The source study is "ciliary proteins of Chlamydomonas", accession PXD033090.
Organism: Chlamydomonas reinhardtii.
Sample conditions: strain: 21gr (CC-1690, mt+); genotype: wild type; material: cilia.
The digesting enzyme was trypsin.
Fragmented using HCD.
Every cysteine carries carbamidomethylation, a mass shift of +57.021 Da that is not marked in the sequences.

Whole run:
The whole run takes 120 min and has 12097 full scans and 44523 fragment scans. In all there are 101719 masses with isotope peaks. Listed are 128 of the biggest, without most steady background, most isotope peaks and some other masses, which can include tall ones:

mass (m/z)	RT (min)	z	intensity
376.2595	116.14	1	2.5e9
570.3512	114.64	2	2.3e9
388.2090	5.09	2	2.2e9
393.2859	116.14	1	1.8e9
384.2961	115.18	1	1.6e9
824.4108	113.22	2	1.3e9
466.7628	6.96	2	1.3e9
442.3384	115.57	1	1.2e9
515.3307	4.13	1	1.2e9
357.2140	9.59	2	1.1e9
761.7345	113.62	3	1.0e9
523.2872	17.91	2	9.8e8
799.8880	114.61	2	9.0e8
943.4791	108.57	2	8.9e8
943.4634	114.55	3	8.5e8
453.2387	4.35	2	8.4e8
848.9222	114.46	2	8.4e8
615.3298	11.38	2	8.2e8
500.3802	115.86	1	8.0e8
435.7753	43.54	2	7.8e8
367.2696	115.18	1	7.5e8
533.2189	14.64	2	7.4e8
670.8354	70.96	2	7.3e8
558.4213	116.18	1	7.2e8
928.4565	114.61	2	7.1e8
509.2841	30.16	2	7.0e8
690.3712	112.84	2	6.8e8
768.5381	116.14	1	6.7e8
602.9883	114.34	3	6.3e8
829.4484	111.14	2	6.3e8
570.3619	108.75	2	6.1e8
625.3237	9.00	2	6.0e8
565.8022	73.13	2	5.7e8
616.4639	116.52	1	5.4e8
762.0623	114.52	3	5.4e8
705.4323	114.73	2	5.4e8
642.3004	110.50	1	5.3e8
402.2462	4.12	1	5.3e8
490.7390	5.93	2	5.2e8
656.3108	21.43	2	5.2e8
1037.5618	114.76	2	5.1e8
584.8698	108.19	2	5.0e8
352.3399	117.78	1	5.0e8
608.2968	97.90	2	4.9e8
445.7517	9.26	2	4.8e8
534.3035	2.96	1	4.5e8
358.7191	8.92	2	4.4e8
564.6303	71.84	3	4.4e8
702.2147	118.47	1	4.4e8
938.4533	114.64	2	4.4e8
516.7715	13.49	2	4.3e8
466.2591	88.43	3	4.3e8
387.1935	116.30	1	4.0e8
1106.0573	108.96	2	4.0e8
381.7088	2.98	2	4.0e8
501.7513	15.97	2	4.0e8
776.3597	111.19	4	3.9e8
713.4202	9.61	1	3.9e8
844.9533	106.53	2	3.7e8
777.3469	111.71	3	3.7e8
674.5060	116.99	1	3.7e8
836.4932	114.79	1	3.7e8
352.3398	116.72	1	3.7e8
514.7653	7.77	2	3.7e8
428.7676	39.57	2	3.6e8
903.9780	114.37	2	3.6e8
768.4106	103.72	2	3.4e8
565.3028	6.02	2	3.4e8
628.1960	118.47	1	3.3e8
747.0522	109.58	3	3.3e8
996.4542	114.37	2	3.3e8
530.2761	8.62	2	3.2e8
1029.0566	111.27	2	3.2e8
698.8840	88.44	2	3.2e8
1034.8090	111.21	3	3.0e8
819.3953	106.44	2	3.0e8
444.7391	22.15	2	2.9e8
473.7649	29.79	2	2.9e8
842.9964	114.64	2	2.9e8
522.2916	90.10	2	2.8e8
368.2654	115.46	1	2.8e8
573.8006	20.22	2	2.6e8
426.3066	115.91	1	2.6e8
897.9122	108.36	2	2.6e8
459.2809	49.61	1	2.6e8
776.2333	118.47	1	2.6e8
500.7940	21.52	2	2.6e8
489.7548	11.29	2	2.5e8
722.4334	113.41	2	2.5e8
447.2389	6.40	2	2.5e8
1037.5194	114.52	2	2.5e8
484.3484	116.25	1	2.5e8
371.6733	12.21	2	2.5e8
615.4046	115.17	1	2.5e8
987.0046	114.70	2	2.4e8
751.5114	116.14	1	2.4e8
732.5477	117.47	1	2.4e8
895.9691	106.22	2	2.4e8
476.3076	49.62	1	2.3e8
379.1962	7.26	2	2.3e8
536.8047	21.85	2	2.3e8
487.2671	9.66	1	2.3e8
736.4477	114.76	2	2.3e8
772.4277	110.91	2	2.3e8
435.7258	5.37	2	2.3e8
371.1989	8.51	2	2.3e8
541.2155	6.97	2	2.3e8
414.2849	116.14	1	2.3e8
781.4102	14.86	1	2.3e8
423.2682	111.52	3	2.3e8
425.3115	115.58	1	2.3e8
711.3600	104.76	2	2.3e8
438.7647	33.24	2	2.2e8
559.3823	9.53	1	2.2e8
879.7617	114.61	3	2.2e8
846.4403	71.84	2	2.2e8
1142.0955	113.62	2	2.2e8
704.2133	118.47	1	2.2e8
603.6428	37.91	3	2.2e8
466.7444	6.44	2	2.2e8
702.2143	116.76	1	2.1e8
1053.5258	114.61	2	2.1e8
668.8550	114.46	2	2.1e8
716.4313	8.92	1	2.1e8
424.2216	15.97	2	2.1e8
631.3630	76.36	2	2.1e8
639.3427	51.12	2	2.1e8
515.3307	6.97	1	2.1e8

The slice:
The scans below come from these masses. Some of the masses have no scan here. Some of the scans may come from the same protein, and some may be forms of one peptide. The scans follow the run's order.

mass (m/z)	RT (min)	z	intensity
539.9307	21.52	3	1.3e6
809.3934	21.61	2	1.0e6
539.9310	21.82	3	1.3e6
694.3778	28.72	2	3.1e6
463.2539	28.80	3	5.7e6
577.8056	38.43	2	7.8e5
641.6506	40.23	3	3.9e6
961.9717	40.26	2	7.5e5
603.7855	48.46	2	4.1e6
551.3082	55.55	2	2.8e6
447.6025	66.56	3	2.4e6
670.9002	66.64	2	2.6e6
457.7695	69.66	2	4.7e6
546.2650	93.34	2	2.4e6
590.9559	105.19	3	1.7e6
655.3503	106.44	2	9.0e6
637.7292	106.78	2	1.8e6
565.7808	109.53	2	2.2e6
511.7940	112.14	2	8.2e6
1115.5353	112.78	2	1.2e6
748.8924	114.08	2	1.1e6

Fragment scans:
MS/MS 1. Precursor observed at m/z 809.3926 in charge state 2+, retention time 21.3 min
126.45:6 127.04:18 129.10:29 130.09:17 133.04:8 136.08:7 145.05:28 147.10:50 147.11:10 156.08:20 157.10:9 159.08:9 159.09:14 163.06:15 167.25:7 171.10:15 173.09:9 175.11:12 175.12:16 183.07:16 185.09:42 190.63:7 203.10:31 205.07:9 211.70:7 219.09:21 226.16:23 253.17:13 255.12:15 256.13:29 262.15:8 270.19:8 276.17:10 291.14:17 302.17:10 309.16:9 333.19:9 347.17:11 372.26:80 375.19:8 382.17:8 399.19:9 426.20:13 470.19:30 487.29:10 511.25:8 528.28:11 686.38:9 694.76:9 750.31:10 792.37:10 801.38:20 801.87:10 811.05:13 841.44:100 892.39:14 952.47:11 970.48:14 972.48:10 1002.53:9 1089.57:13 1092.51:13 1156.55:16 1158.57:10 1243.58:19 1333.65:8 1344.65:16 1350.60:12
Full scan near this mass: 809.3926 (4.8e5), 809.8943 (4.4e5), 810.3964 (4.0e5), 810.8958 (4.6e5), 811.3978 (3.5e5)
Candidate peptides:
#1 TTATSWEPGAEDPKK (prob. 0.99)
Assignments: y1 147.11; y3 372.26; y4 487.29; y8 841.44; y9 970.48; y12 1344.65; b2 203.10; b4 375.19; y1-H2O 129.10; y1-NH3 130.09; y9-H2O 952.47; b2-H2O 185.09; b3-H2O 256.13; a2 175.11; PGAED internal 470.19; immonium W 159.09

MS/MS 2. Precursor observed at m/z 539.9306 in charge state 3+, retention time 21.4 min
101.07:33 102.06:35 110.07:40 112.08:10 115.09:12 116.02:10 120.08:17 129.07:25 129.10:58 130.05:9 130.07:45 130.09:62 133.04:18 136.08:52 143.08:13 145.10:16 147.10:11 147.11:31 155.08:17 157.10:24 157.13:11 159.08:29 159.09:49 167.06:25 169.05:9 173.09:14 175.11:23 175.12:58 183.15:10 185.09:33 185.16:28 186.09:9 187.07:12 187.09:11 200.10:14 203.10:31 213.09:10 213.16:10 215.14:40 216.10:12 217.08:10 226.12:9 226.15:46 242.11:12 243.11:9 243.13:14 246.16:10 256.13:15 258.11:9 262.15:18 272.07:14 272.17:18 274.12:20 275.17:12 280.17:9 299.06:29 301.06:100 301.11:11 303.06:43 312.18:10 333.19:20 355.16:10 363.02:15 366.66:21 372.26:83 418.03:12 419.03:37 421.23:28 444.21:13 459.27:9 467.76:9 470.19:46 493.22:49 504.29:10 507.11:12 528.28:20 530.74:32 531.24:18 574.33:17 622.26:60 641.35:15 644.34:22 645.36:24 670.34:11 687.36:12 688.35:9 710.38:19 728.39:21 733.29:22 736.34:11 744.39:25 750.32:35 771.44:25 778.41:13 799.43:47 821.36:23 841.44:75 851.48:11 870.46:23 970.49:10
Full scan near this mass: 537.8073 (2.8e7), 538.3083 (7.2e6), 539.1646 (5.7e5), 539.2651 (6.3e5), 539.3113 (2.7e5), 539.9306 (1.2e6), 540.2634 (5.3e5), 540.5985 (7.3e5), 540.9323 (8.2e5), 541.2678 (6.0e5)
The same neutral mass as scan 1, at another charge and at about the same time. Shared peaks include that scan's b2, y1, y3, y8 and y9.
Candidate peptides:
#1 TTATSWEPGAEDPKK (prob. 0.99)
Assignments: y1 147.11; y3 372.26; y6 687.36; y7 744.39; y8 841.44; y8++ 421.23; y9 970.49; b2 203.10; b14++ 736.34; y1-H2O 129.10; y1-NH3 130.09; y6-NH3 670.34; b2-H2O 185.09; b3-H2O 256.13; b5-H2O 444.21; a2 175.11; PGA internal 226.12; GAE internal 258.11; EPGA internal 355.16; PGAED internal 470.19; immonium E 102.06; immonium W 159.09
Looks chimeric with: LREELSAAQECASR [z=3] - y1 175.12; y2 262.15; y3 333.19; y4 493.22; b4 528.28; y5 622.26; b6 728.39; y6 750.32; b7 799.43; y7 821.36

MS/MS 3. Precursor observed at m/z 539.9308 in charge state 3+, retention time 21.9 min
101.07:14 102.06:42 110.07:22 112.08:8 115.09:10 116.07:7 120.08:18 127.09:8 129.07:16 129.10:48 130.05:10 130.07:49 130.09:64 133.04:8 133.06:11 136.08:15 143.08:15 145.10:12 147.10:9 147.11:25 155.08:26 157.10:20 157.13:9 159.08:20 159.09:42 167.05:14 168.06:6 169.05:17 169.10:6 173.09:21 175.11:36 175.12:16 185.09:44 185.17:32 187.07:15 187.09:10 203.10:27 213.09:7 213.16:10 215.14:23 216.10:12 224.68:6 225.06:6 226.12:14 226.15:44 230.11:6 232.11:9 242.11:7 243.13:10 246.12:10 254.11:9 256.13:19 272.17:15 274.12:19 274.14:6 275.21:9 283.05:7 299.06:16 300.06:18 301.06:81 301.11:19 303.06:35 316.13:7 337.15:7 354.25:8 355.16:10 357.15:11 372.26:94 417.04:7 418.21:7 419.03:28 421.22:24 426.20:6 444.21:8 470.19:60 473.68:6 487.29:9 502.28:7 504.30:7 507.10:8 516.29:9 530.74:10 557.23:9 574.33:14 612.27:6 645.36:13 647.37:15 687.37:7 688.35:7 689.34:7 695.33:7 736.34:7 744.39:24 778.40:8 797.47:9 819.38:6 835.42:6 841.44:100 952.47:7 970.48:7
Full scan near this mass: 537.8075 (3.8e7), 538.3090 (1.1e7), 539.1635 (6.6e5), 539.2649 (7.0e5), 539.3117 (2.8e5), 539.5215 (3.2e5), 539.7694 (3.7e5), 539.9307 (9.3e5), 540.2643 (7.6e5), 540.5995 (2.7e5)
The same neutral mass as scan 1, in a different charge state. Recurring here: that scan's b2, y1, y3, y4, y8 and y9.
Candidate peptides:
#1 TTATSWEPGAEDPKK (prob. 0.99)
Assignments: y1 147.11; y2 275.21; y3 372.26; y4 487.29; y6 687.37; y7 744.39; y8 841.44; y8++ 421.22; y9 970.48; b2 203.10; b14++ 736.34; y1-H2O 129.10; y1-NH3 130.09; y3-H2O 354.25; y9-H2O 952.47; b2-H2O 185.09; b3-H2O 256.13; b5-H2O 444.21; a2 175.11; PGA internal 226.12; EPGA internal 355.16; PGAED internal 470.19; immonium E 102.06; immonium W 159.09

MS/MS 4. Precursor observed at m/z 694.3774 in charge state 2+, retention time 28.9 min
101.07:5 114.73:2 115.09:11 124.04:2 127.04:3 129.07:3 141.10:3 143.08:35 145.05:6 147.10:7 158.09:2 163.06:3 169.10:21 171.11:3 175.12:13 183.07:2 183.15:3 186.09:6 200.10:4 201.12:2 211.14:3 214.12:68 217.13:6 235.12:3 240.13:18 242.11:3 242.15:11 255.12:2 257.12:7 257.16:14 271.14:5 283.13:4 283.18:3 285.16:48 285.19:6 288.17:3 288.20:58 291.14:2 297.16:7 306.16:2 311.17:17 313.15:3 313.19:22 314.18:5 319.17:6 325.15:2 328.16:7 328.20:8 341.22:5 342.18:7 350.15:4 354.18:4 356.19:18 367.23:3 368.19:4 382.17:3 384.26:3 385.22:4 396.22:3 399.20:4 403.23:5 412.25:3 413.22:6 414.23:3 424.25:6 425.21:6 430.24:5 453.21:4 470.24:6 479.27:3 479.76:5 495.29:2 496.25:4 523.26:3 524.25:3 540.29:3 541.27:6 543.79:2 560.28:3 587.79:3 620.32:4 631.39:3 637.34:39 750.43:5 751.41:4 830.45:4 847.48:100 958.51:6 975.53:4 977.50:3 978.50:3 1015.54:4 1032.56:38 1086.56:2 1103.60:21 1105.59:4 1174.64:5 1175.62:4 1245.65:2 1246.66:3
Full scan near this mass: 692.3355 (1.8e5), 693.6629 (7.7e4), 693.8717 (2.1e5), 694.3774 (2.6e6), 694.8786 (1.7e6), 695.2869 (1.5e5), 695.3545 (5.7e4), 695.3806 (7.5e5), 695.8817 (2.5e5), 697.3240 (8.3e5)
Candidate peptides:
#1 AAAAAGQPLPHDLR (prob. 0.99)
Assignments: y1 175.12; y2 288.20; y3 403.23; y4 540.29; y5 637.34; y6 750.43; y7 847.48; y7++ 424.25; y9 1032.56; y10 1103.60; y11 1174.64; b2 143.08; b3 214.12; b4 285.16; b5 356.19; b6 413.22; b7 541.27; b9 751.41; y1-NH3 158.09; y3-H2O 385.22; y8-NH3 958.51; y8-H2O++ 479.27; y9-NH3 1015.54; y10-NH3 1086.56; y10-NH3++ 543.79; b7-H2O 523.26; b7-NH3 524.25; b8-H2O 620.32; b10-H2O 830.45; a2 115.09; a4 257.16; a5 328.20; AG internal 129.07; PL-CO internal 183.15; GQ internal 186.09; AAG internal 200.10; PL internal 211.14; PH internal 235.12; AGQ internal 257.12; AAAG internal 271.14; AAGQ internal 328.16; PHD internal 350.15; AGQP internal 354.18; GQPL internal 396.22; PLPHD internal 560.28; immonium Q 101.07

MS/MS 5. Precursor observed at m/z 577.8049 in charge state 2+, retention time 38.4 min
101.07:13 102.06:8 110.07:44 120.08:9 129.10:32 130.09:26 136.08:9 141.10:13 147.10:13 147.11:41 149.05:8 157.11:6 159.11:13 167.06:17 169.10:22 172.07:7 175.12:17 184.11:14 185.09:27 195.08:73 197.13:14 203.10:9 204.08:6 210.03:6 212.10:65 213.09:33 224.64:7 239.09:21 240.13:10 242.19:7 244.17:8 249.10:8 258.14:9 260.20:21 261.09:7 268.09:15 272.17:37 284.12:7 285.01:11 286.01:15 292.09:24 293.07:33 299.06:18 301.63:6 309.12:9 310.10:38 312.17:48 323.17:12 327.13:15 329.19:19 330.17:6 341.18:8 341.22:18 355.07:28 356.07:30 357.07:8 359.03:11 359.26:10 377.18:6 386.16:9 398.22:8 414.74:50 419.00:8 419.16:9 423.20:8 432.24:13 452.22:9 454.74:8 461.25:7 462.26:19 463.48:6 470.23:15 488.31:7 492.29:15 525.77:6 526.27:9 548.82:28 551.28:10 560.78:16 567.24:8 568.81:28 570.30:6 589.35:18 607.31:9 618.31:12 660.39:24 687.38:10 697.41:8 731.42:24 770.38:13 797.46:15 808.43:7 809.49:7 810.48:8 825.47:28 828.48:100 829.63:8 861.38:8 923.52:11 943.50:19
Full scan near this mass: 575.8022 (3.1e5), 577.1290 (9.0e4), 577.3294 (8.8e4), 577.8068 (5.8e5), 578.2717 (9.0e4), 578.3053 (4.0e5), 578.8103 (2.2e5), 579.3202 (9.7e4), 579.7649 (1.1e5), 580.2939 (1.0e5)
Candidate peptides:
#1 NPDPAATEVLK (prob. 0.99)
Assignments: y1 147.11; y2 260.20; y3 359.26; y4 488.31; y5 589.35; y6 660.39; y7 731.42; y8 828.48; y8++ 414.74; y9 943.50; b2 212.10; b3 327.13; y1-H2O 129.10; y1-NH3 130.09; y2-H2O 242.19; b2-NH3 195.08; b3-H2O 309.12; b3-NH3 310.10; a2 184.11; PAA internal 240.13; DPA internal 284.12; TEV internal 330.17; PAAT internal 341.18; PAATE internal 470.23; immonium E 102.06

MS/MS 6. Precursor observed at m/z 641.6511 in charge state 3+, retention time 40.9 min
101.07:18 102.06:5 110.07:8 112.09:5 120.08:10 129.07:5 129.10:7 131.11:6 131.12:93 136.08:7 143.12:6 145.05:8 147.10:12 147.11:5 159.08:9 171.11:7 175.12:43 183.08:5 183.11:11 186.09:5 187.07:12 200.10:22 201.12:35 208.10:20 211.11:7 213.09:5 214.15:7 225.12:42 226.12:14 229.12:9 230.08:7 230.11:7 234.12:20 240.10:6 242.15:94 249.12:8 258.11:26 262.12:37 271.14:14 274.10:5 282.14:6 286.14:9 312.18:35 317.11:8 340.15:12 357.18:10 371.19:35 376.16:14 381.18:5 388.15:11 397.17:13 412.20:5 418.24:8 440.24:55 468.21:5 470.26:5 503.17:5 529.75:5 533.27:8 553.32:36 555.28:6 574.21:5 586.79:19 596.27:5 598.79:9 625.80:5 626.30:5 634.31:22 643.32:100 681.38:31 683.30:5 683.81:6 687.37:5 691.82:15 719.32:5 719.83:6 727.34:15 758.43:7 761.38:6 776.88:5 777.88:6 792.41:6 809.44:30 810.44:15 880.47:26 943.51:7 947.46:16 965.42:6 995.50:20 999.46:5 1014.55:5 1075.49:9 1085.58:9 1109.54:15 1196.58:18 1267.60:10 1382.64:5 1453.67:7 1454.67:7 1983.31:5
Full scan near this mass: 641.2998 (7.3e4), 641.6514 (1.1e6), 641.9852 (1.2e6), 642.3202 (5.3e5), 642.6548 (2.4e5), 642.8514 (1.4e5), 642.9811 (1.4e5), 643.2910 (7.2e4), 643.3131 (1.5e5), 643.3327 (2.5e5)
Candidate peptides:
#1 LQEVADASNDAQQIQHR (prob. 0.99)
Assignments: y1 175.12; y2 312.18; y3 440.24; y4 553.32; y5 681.38; y6 809.44; y7 880.47; y8 995.50; y9 1109.54; y9++ 555.28; y10 1196.58; y10++ 598.79; y11 1267.60; y11++ 634.31; y12 1382.64; y12++ 691.82; y13 1453.67; y13++ 727.34; y14++ 776.88; b2 242.15; b3 371.19; b4 470.26; y6-NH3 792.41; y11-NH3++ 625.80; y12-NH3++ 683.30; b2-NH3 225.12; a2 214.15; VA-CO internal 143.12; AS internal 159.08; VA internal 171.11; AD internal 187.07; AQ internal 200.10; EV-CO internal 201.12; EV-H2O internal 211.11; EV internal 229.12; ND internal 230.08; QE-CO internal 230.11; QE-H2O internal 240.10; QE internal 258.11; DAS internal 274.10; VAD internal 286.14; SND internal 317.11; QEV internal 357.18; DASN internal 388.15; immonium Q 101.07; immonium E 102.06; immonium H 110.07; immonium R-NH3 112.09; y13 isotope 1454.67

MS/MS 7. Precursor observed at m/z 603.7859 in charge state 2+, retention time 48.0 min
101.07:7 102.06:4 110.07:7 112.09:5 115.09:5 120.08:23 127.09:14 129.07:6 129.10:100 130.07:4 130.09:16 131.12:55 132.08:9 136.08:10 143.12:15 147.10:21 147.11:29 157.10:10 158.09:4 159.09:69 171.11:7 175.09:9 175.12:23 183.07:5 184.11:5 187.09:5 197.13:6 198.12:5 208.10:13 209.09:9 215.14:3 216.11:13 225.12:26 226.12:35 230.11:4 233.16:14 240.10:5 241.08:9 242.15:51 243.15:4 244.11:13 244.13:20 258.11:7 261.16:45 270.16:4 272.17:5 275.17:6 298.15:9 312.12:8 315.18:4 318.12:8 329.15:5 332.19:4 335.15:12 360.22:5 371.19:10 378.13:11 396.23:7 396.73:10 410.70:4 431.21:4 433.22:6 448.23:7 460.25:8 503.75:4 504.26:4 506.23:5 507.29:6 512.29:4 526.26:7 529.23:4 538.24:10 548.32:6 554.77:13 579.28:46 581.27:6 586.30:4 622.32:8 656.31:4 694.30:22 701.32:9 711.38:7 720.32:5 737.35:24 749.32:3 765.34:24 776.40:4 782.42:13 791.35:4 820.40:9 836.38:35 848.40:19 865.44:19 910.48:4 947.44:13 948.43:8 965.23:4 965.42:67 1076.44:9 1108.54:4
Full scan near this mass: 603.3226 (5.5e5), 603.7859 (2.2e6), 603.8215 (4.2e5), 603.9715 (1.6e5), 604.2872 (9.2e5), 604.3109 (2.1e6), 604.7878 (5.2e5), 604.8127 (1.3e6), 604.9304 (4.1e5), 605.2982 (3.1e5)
Candidate peptides:
#1 LQEAADMLCR (prob. 0.99)
Assignments: y1 175.12; y2 335.15; y3 448.23; y4 579.28; y5 694.30; y6 765.34; y7 836.38; y8 965.42; b2 242.15; b3 371.19; y1-NH3 158.09; y2-NH3 318.12; y3-NH3 431.21; y9-NH3 1076.44; y9-H2O++ 538.24; b2-NH3 225.12; AAD internal 258.11; QEA internal 329.15; immonium Q 101.07; immonium E 102.06; immonium R-NH3 112.09
Looks chimeric with: VGWKDDFVNK [z=2] - y1 147.11; b2 157.10; y2 261.16; y3 360.22; y4 507.29; b5 586.30; y5 622.32; b6 701.32; y6 737.35; b7 848.40; y7 865.44; y9 1108.54

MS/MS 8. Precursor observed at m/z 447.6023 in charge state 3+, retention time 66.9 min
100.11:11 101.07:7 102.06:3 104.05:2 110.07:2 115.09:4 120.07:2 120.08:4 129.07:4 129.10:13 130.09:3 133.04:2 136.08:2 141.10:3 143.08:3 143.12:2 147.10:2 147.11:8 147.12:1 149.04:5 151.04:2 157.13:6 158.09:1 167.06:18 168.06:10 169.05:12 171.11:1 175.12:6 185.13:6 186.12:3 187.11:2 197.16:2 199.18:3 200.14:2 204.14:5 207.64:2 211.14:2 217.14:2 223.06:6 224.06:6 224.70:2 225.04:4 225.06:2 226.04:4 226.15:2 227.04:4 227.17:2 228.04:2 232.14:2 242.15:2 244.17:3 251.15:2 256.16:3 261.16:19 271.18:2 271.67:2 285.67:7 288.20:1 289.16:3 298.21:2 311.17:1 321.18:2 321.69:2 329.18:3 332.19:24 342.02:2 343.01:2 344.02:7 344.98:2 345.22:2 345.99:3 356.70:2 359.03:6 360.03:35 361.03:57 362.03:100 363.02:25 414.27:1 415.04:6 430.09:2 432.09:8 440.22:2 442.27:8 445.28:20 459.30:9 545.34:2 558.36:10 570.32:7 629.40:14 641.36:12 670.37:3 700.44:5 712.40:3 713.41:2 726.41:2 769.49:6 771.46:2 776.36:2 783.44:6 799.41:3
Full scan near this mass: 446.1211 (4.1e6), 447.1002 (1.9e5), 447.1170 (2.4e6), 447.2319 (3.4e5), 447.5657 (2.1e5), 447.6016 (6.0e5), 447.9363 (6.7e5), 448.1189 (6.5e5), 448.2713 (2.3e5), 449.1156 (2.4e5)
Candidate peptides:
#1 KAEIQAAALLAGGK (prob. 0.99)
Assignments: y1 147.11; y2 204.14; y3 261.16; y4 332.19; y5 445.28; y6 558.36; y7 629.40; y8 700.44; b2 200.14; b3 329.18; b4 442.27; b5 570.32; b5++ 285.67; b6 641.36; b6++ 321.18; b7 712.40; b7++ 356.70; b8 783.44; y1-H2O 129.10; y1-NH3 130.09; y2-H2O 186.12; y2-NH3 187.11; b3-H2O 311.17; a4 414.27; LAG internal 242.15; AAL internal 256.16; ALL internal 298.21; immonium Q 101.07; immonium E 102.06

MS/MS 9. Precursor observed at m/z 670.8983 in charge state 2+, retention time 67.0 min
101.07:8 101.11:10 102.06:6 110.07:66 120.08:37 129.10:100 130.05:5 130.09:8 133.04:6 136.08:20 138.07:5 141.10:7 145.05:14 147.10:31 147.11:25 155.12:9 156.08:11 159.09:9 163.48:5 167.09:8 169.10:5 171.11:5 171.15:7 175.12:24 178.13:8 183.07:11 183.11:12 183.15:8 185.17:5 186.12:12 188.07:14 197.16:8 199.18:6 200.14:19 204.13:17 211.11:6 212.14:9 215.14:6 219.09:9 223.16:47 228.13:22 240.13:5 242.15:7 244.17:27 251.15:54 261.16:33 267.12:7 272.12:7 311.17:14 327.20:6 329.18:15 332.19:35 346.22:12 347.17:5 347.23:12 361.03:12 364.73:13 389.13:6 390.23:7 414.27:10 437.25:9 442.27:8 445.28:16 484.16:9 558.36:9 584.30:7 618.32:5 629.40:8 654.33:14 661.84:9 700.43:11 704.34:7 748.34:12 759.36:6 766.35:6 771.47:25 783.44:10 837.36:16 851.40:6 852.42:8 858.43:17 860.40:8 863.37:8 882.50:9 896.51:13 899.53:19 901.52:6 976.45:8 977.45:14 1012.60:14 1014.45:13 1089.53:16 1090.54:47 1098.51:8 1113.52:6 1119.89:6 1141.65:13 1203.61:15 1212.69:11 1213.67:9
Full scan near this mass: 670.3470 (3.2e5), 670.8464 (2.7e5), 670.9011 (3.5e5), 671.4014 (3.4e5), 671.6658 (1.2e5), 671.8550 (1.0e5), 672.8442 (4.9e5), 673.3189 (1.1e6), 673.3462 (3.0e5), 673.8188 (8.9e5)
The same neutral mass as scan 8, at another charge and at about the same time. Shared peaks include scan 8's y1, y2, y3, y4, y5, y6, y7 and y8.
Candidate peptides:
#1 KAEIQAAALLAGGK (prob. 0.99)
Assignments: y1 147.11; y2 204.13; y3 261.16; y4 332.19; y5 445.28; y6 558.36; y7 629.40; y8 700.43; y9 771.47; y10 899.53; y11 1012.60; y12 1141.65; y13 1212.69; b2 200.14; b3 329.18; b4 442.27; b8 783.44; b9 896.51; y1-H2O 129.10; y1-NH3 130.09; y2-H2O 186.12; y10-NH3 882.50; b2-NH3 183.11; b3-H2O 311.17; a1 101.11; a4 414.27; LAG internal 242.15; AAAL internal 327.20; immonium Q 101.07; immonium E 102.06
Looks chimeric with: HLLLDECGLGGR [z=2] - y1 175.12; b2 251.15; y7 748.34; y8 863.37; y9 976.45; y10 1089.53

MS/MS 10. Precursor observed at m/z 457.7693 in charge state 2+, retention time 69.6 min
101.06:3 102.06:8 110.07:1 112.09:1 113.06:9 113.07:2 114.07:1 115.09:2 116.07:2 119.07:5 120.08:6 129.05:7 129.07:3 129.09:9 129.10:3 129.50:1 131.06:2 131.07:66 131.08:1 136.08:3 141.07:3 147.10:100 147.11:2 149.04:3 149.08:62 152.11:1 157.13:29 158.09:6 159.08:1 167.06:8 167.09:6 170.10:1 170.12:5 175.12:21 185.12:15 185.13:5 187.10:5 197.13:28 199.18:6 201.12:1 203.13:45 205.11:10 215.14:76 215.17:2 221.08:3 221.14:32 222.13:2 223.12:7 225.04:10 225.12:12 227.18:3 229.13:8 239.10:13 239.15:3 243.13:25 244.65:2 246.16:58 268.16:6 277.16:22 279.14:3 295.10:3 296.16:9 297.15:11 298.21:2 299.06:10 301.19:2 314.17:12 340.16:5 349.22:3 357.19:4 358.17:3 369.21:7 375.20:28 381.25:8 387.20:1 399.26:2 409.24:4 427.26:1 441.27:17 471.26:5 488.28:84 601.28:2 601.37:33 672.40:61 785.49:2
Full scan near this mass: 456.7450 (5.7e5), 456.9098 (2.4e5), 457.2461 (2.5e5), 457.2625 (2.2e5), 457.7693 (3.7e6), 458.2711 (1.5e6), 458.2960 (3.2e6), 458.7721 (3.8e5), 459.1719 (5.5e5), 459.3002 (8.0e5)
Candidate peptides:
#1 ELAILEAR (prob. 0.99)
Assignments: y1 175.12; y2 246.16; y3 375.20; y4 488.28; y4++ 244.65; y5 601.37; y5++ 301.19; y6 672.40; y7 785.49; b2 243.13; b3 314.17; b4 427.26; y1-NH3 158.09; y2-NH3 229.13; y3-H2O 357.19; y3-NH3 358.17; y4-NH3 471.26; b2-H2O 225.12; b3-H2O 296.16; b4-H2O 409.24; a1 102.06; a2 215.14; a4 399.26; LA-CO internal 157.13; LA internal 185.13; IL-CO internal 199.18; IL internal 227.18; immonium R-NH3 112.09

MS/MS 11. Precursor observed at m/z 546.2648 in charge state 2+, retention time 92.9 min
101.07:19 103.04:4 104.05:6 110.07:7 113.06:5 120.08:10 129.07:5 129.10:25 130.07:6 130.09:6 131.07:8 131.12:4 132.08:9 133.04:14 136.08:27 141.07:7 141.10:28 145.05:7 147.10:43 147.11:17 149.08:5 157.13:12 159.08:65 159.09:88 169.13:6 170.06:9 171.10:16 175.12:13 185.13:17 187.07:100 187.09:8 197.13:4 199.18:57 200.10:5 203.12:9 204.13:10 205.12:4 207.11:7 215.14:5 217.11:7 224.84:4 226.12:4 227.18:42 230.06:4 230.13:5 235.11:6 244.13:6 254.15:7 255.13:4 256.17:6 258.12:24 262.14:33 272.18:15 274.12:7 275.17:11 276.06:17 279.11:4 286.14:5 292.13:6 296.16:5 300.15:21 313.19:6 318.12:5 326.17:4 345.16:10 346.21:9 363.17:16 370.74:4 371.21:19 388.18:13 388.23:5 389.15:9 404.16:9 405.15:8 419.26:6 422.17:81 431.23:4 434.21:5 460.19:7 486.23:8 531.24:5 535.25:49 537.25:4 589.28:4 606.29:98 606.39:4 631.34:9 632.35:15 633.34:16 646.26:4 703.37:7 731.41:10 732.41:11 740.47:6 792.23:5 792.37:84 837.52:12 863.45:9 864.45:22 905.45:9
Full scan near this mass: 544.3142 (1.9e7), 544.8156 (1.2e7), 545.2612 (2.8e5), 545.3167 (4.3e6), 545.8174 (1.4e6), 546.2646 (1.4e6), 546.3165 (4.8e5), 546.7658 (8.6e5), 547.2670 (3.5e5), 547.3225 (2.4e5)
Candidate peptides:
#1 DALWALCDK (prob. 0.99)
Assignments: y1 147.11; y2 262.14; y3 422.17; y4 535.25; y5 606.29; y6 792.37; y7 905.45; b2 187.07; b3 300.15; b4 486.23; y1-H2O 129.10; y1-NH3 130.09; y2-H2O 244.13; y3-H2O 404.16; y3-NH3 405.15; y6-NH3++ 388.18; a2 159.08; prec-H2O++ 537.25; AL-CO internal 157.13; AL internal 185.13; WA-CO internal 230.13; WA internal 258.12; LC internal 274.12; CD internal 276.06; ALC internal 345.16; ALW internal 371.21; LCD internal 389.15; ALCD internal 460.19; WALC internal 531.24; immonium C(cam) 133.04; immonium W 159.09

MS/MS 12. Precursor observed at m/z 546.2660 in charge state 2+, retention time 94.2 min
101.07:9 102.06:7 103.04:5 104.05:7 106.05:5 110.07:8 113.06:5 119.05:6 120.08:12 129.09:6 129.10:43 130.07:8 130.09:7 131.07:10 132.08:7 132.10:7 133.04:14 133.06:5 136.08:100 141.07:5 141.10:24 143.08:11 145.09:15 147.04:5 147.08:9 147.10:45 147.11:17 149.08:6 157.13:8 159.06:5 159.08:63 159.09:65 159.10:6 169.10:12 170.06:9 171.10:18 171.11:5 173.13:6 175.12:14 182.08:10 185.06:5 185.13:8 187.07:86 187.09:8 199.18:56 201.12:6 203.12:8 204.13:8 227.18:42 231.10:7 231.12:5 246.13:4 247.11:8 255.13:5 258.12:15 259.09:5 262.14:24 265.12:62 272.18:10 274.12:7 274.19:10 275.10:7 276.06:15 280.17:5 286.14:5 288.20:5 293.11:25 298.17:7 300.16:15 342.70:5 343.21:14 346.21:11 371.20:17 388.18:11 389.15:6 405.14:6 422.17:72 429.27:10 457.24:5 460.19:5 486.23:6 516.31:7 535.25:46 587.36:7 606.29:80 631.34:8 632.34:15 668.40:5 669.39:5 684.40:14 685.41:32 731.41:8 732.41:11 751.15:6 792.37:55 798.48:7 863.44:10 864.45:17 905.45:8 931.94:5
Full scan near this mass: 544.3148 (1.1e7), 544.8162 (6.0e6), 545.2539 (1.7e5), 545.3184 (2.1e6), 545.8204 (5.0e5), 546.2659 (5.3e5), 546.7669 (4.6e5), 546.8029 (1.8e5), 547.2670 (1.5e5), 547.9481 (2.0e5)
The same precursor as scan 11. The peaks in common include that scan's b4, y1, y2, y3, y4, y5, y6 and y7.
Candidate peptides:
#1 DALWALCDK (prob. 0.99)
Assignments: y1 147.11; y2 262.14; y3 422.17; y4 535.25; y5 606.29; y6 792.37; y7 905.45; b2 187.07; b3 300.16; b4 486.23; y1-H2O 129.10; y1-NH3 130.09; y3-NH3 405.14; y6-NH3++ 388.18; a2 159.08; ALW internal 371.20; LCD internal 389.15; ALCD internal 460.19; immonium C(cam) 133.04; immonium W 159.09

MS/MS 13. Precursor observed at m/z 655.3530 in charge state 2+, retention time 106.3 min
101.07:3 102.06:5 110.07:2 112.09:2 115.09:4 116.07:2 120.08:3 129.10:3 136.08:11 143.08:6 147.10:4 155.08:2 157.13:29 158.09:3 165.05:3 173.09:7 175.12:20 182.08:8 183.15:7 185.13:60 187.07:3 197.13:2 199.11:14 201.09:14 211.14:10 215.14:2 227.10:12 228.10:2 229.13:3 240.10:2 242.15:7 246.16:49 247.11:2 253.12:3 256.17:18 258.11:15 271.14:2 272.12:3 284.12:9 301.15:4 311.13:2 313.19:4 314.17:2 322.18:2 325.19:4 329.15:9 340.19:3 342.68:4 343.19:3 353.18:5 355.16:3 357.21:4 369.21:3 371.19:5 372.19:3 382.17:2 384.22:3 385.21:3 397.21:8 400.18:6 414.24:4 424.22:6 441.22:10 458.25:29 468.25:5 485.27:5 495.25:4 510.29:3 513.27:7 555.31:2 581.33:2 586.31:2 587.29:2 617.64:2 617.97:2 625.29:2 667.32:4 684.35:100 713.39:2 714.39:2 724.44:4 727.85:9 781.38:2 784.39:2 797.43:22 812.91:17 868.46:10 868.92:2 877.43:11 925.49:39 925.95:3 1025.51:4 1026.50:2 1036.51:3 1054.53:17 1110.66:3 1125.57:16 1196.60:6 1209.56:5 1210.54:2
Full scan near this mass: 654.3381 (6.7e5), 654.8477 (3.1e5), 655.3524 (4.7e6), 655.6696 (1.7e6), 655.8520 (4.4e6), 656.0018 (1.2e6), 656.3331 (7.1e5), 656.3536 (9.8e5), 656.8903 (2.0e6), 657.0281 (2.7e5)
Candidate peptides:
#1 LAAEGALPEPWR (prob. 0.99)
Assignments: y1 175.12; y3 458.25; y4 587.29; y5 684.35; y6 797.43; y7 868.46; y8 925.49; y9 1054.53; y10 1125.57; y11 1196.60; b2 185.13; b3 256.17; b4 385.21; b6 513.27; y1-NH3 158.09; y3-NH3 441.22; y5-NH3 667.32; y9-H2O 1036.51; b5-H2O 424.22; b6-H2O 495.25; a2 157.13; a4 357.21; a6 485.27; AA-CO internal 115.09; AA internal 143.08; AE-CO internal 173.09; EG internal 187.07; PE-CO internal 199.11; AE internal 201.09; PE internal 227.10; AEG-H2O internal 240.10; GAL internal 242.15; AEG internal 258.11; AAE internal 272.12; AAEG internal 329.15; EGAL internal 371.19; immonium E 102.06; immonium R-NH3 112.09
Looks chimeric with: LPEGLGSERPFGVTYDAR [z=3] - b2 211.14; y2 246.16; b3 340.19; b4 397.21; b5 510.29; y5 625.29; y7 781.38; y9 1025.51

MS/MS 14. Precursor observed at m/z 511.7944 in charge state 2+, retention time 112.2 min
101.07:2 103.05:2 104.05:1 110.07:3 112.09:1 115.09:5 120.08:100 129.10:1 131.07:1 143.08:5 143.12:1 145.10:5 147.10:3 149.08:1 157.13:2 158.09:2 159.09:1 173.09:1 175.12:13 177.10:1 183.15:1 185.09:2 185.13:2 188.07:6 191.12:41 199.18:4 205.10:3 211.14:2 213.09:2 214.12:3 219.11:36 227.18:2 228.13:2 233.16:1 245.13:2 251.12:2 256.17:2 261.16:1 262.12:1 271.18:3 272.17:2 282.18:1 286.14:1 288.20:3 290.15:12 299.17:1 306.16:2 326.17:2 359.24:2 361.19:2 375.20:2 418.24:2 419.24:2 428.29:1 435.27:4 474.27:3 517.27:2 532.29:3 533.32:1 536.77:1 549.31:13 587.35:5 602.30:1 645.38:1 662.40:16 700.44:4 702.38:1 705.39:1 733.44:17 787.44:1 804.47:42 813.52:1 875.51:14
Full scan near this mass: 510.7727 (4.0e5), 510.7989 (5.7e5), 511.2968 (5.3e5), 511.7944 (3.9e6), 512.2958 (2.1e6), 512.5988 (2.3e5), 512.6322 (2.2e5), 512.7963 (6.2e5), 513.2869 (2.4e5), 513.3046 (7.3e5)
Candidate peptides:
#1 FAAALNFLR (prob. 0.99)
Assignments: y1 175.12; y2 288.20; y3 435.27; y4 549.31; y5 662.40; y6 733.44; y7 804.47; y8 875.51; b2 219.11; b3 290.15; b4 361.19; b5 474.27; y1-NH3 158.09; y2-NH3 271.18; y3-NH3 418.24; y4-NH3 532.29; y7-NH3 787.44; a2 191.12; AA-CO internal 115.09; AA internal 143.08; AL-CO internal 157.13; AL internal 185.13; AAA internal 214.12; LN internal 228.13; FL-CO internal 233.16; AAL internal 256.17; FL internal 261.16; NF internal 262.12; ALN internal 299.17; LNF internal 375.20; immonium R-NH3 112.09; immonium F 120.08

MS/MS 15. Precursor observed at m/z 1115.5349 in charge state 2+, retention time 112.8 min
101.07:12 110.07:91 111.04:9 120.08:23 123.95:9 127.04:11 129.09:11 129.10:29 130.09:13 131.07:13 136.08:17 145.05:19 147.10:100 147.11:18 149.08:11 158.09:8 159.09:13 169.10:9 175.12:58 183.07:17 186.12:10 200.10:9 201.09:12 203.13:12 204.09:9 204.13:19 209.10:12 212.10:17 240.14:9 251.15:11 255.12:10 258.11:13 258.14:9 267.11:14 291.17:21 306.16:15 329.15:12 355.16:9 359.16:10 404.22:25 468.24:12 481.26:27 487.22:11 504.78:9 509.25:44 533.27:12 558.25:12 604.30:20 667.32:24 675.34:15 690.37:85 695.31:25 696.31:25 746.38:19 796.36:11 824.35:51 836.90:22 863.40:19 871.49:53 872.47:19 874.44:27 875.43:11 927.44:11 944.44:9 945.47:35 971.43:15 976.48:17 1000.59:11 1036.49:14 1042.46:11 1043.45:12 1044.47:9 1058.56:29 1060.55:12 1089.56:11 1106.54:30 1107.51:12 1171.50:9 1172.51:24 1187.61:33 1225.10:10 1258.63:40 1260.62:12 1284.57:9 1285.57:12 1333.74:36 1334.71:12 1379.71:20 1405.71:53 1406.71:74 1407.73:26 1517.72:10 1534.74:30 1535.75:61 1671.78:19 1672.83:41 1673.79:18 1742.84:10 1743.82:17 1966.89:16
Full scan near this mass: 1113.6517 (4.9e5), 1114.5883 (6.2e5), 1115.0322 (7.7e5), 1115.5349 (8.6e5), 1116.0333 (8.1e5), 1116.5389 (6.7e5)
Candidate peptides:
#1 ASAEQAHEFAELAQAAAESAAR selected as M+1 (prob. 0.99)
Assignments: y1 175.12; y4 404.22; y5 533.27; y6 604.30; y7 675.34; y8 746.38; y9 874.44; y10 945.47; y11 1058.56; y12 1187.61; y13 1258.63; y14 1405.71; y15 1534.74; y16 1671.78; y17 1742.84; b4 359.16; b5 487.22; b6 558.25; b7 695.31; b8 824.35; b9 971.43; b10 1042.46; b11 1171.50; b12 1284.57; y1-NH3 158.09; y15-NH3 1517.72; y17-NH3++ 863.40; y18-NH3++ 927.44; b3-H2O 212.10; b20-NH3 1966.89; a7 667.32; a8 796.36; AEQ internal 329.15; immonium Q 101.07; immonium H 110.07; immonium F 120.08; b7 isotope 696.31; b11 isotope 1172.51; b12 isotope 1285.57; y14 isotope 1406.71; y15 isotope 1535.75

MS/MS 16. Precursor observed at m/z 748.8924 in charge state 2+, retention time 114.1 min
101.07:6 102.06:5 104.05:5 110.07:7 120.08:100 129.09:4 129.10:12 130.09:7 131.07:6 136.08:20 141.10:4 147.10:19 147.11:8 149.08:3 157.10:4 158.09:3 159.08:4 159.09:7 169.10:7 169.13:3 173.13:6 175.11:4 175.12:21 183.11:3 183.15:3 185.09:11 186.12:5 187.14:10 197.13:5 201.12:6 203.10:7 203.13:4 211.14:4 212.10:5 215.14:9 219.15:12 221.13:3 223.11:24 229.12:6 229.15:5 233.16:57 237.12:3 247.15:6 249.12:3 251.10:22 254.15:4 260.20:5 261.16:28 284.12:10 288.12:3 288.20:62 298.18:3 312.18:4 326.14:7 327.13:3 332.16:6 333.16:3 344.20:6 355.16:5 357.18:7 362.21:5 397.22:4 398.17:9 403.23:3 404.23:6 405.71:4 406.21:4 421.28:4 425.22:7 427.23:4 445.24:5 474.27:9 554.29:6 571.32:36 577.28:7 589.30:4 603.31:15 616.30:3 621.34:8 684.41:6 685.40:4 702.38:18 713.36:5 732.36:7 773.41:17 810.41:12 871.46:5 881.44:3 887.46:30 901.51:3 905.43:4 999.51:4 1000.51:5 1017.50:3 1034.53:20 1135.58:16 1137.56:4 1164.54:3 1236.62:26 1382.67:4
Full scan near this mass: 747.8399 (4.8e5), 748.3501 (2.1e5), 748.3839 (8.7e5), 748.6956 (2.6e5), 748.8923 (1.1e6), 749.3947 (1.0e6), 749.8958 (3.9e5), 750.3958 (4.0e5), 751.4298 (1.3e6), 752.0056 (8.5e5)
Candidate peptides:
#1 FLTTFNAVEADLR (prob. 0.99)
Assignments: y1 175.12; y2 288.20; y3 403.23; y4 474.27; y5 603.31; y6 702.38; y7 773.41; y8 887.46; y9 1034.53; y10 1135.58; y11 1236.62; b2 261.16; b3 362.21; y1-NH3 158.09; y9-NH3 1017.50; b3-H2O 344.20; b4-H2O 445.24; a2 233.16; TT-CO internal 175.11; TT-H2O internal 185.09; LT-CO internal 187.14; LT-H2O internal 197.13; VE-CO internal 201.12; TT internal 203.10; LT internal 215.14; TF-CO internal 221.13; VE internal 229.12; TF internal 249.12; FNA internal 333.16; immonium E 102.06; immonium F 120.08

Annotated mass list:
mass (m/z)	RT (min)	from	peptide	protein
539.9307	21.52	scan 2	TTATSWEPGAEDPKK	CPC1
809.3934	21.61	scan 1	TTATSWEPGAEDPKK	CPC1
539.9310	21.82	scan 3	TTATSWEPGAEDPKK	CPC1
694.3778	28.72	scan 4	AAAAAGQPLPHDLR	CPC1
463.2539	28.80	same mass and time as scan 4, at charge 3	AAAAAGQPLPHDLR	CPC1
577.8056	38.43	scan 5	NPDPAATEVLK	CPC1
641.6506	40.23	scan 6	LQEVADASNDAQQIQHR	CPC1
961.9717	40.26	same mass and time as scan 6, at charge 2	LQEVADASNDAQQIQHR	CPC1
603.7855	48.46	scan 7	LQEAADMLCR	CPC1
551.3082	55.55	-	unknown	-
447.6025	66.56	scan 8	KAEIQAAALLAGGK	CPC1
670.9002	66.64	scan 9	KAEIQAAALLAGGK	CPC1
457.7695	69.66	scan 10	ELAILEAR	CPC1
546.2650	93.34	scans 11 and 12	DALWALCDK	CPC1
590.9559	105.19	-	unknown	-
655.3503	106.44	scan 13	LAAEGALPEPWR	CPC1
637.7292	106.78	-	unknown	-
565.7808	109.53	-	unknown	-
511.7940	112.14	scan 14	FAAALNFLR	CPC1
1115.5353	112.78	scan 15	ASAEQAHEFAELAQAAAESAAR selected as M+1	CPC1
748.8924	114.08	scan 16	FLTTFNAVEADLR	CPC1

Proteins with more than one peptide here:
- Scans 1, 2, 3, 4, 5, 6, 7, 8, 9, 10, 11, 12, 13, 14, 15 and 16: 12 peptides of Central pair complex 1 (CPC1, Q6J4H1). These scans cover residues 870-886, 953-974, 981-1005, 1221-1233, 1251-1259, 1299-1307, 1387-1401, 1447-1454, 1504-1517 and 1576-1597 of its 1929 residues.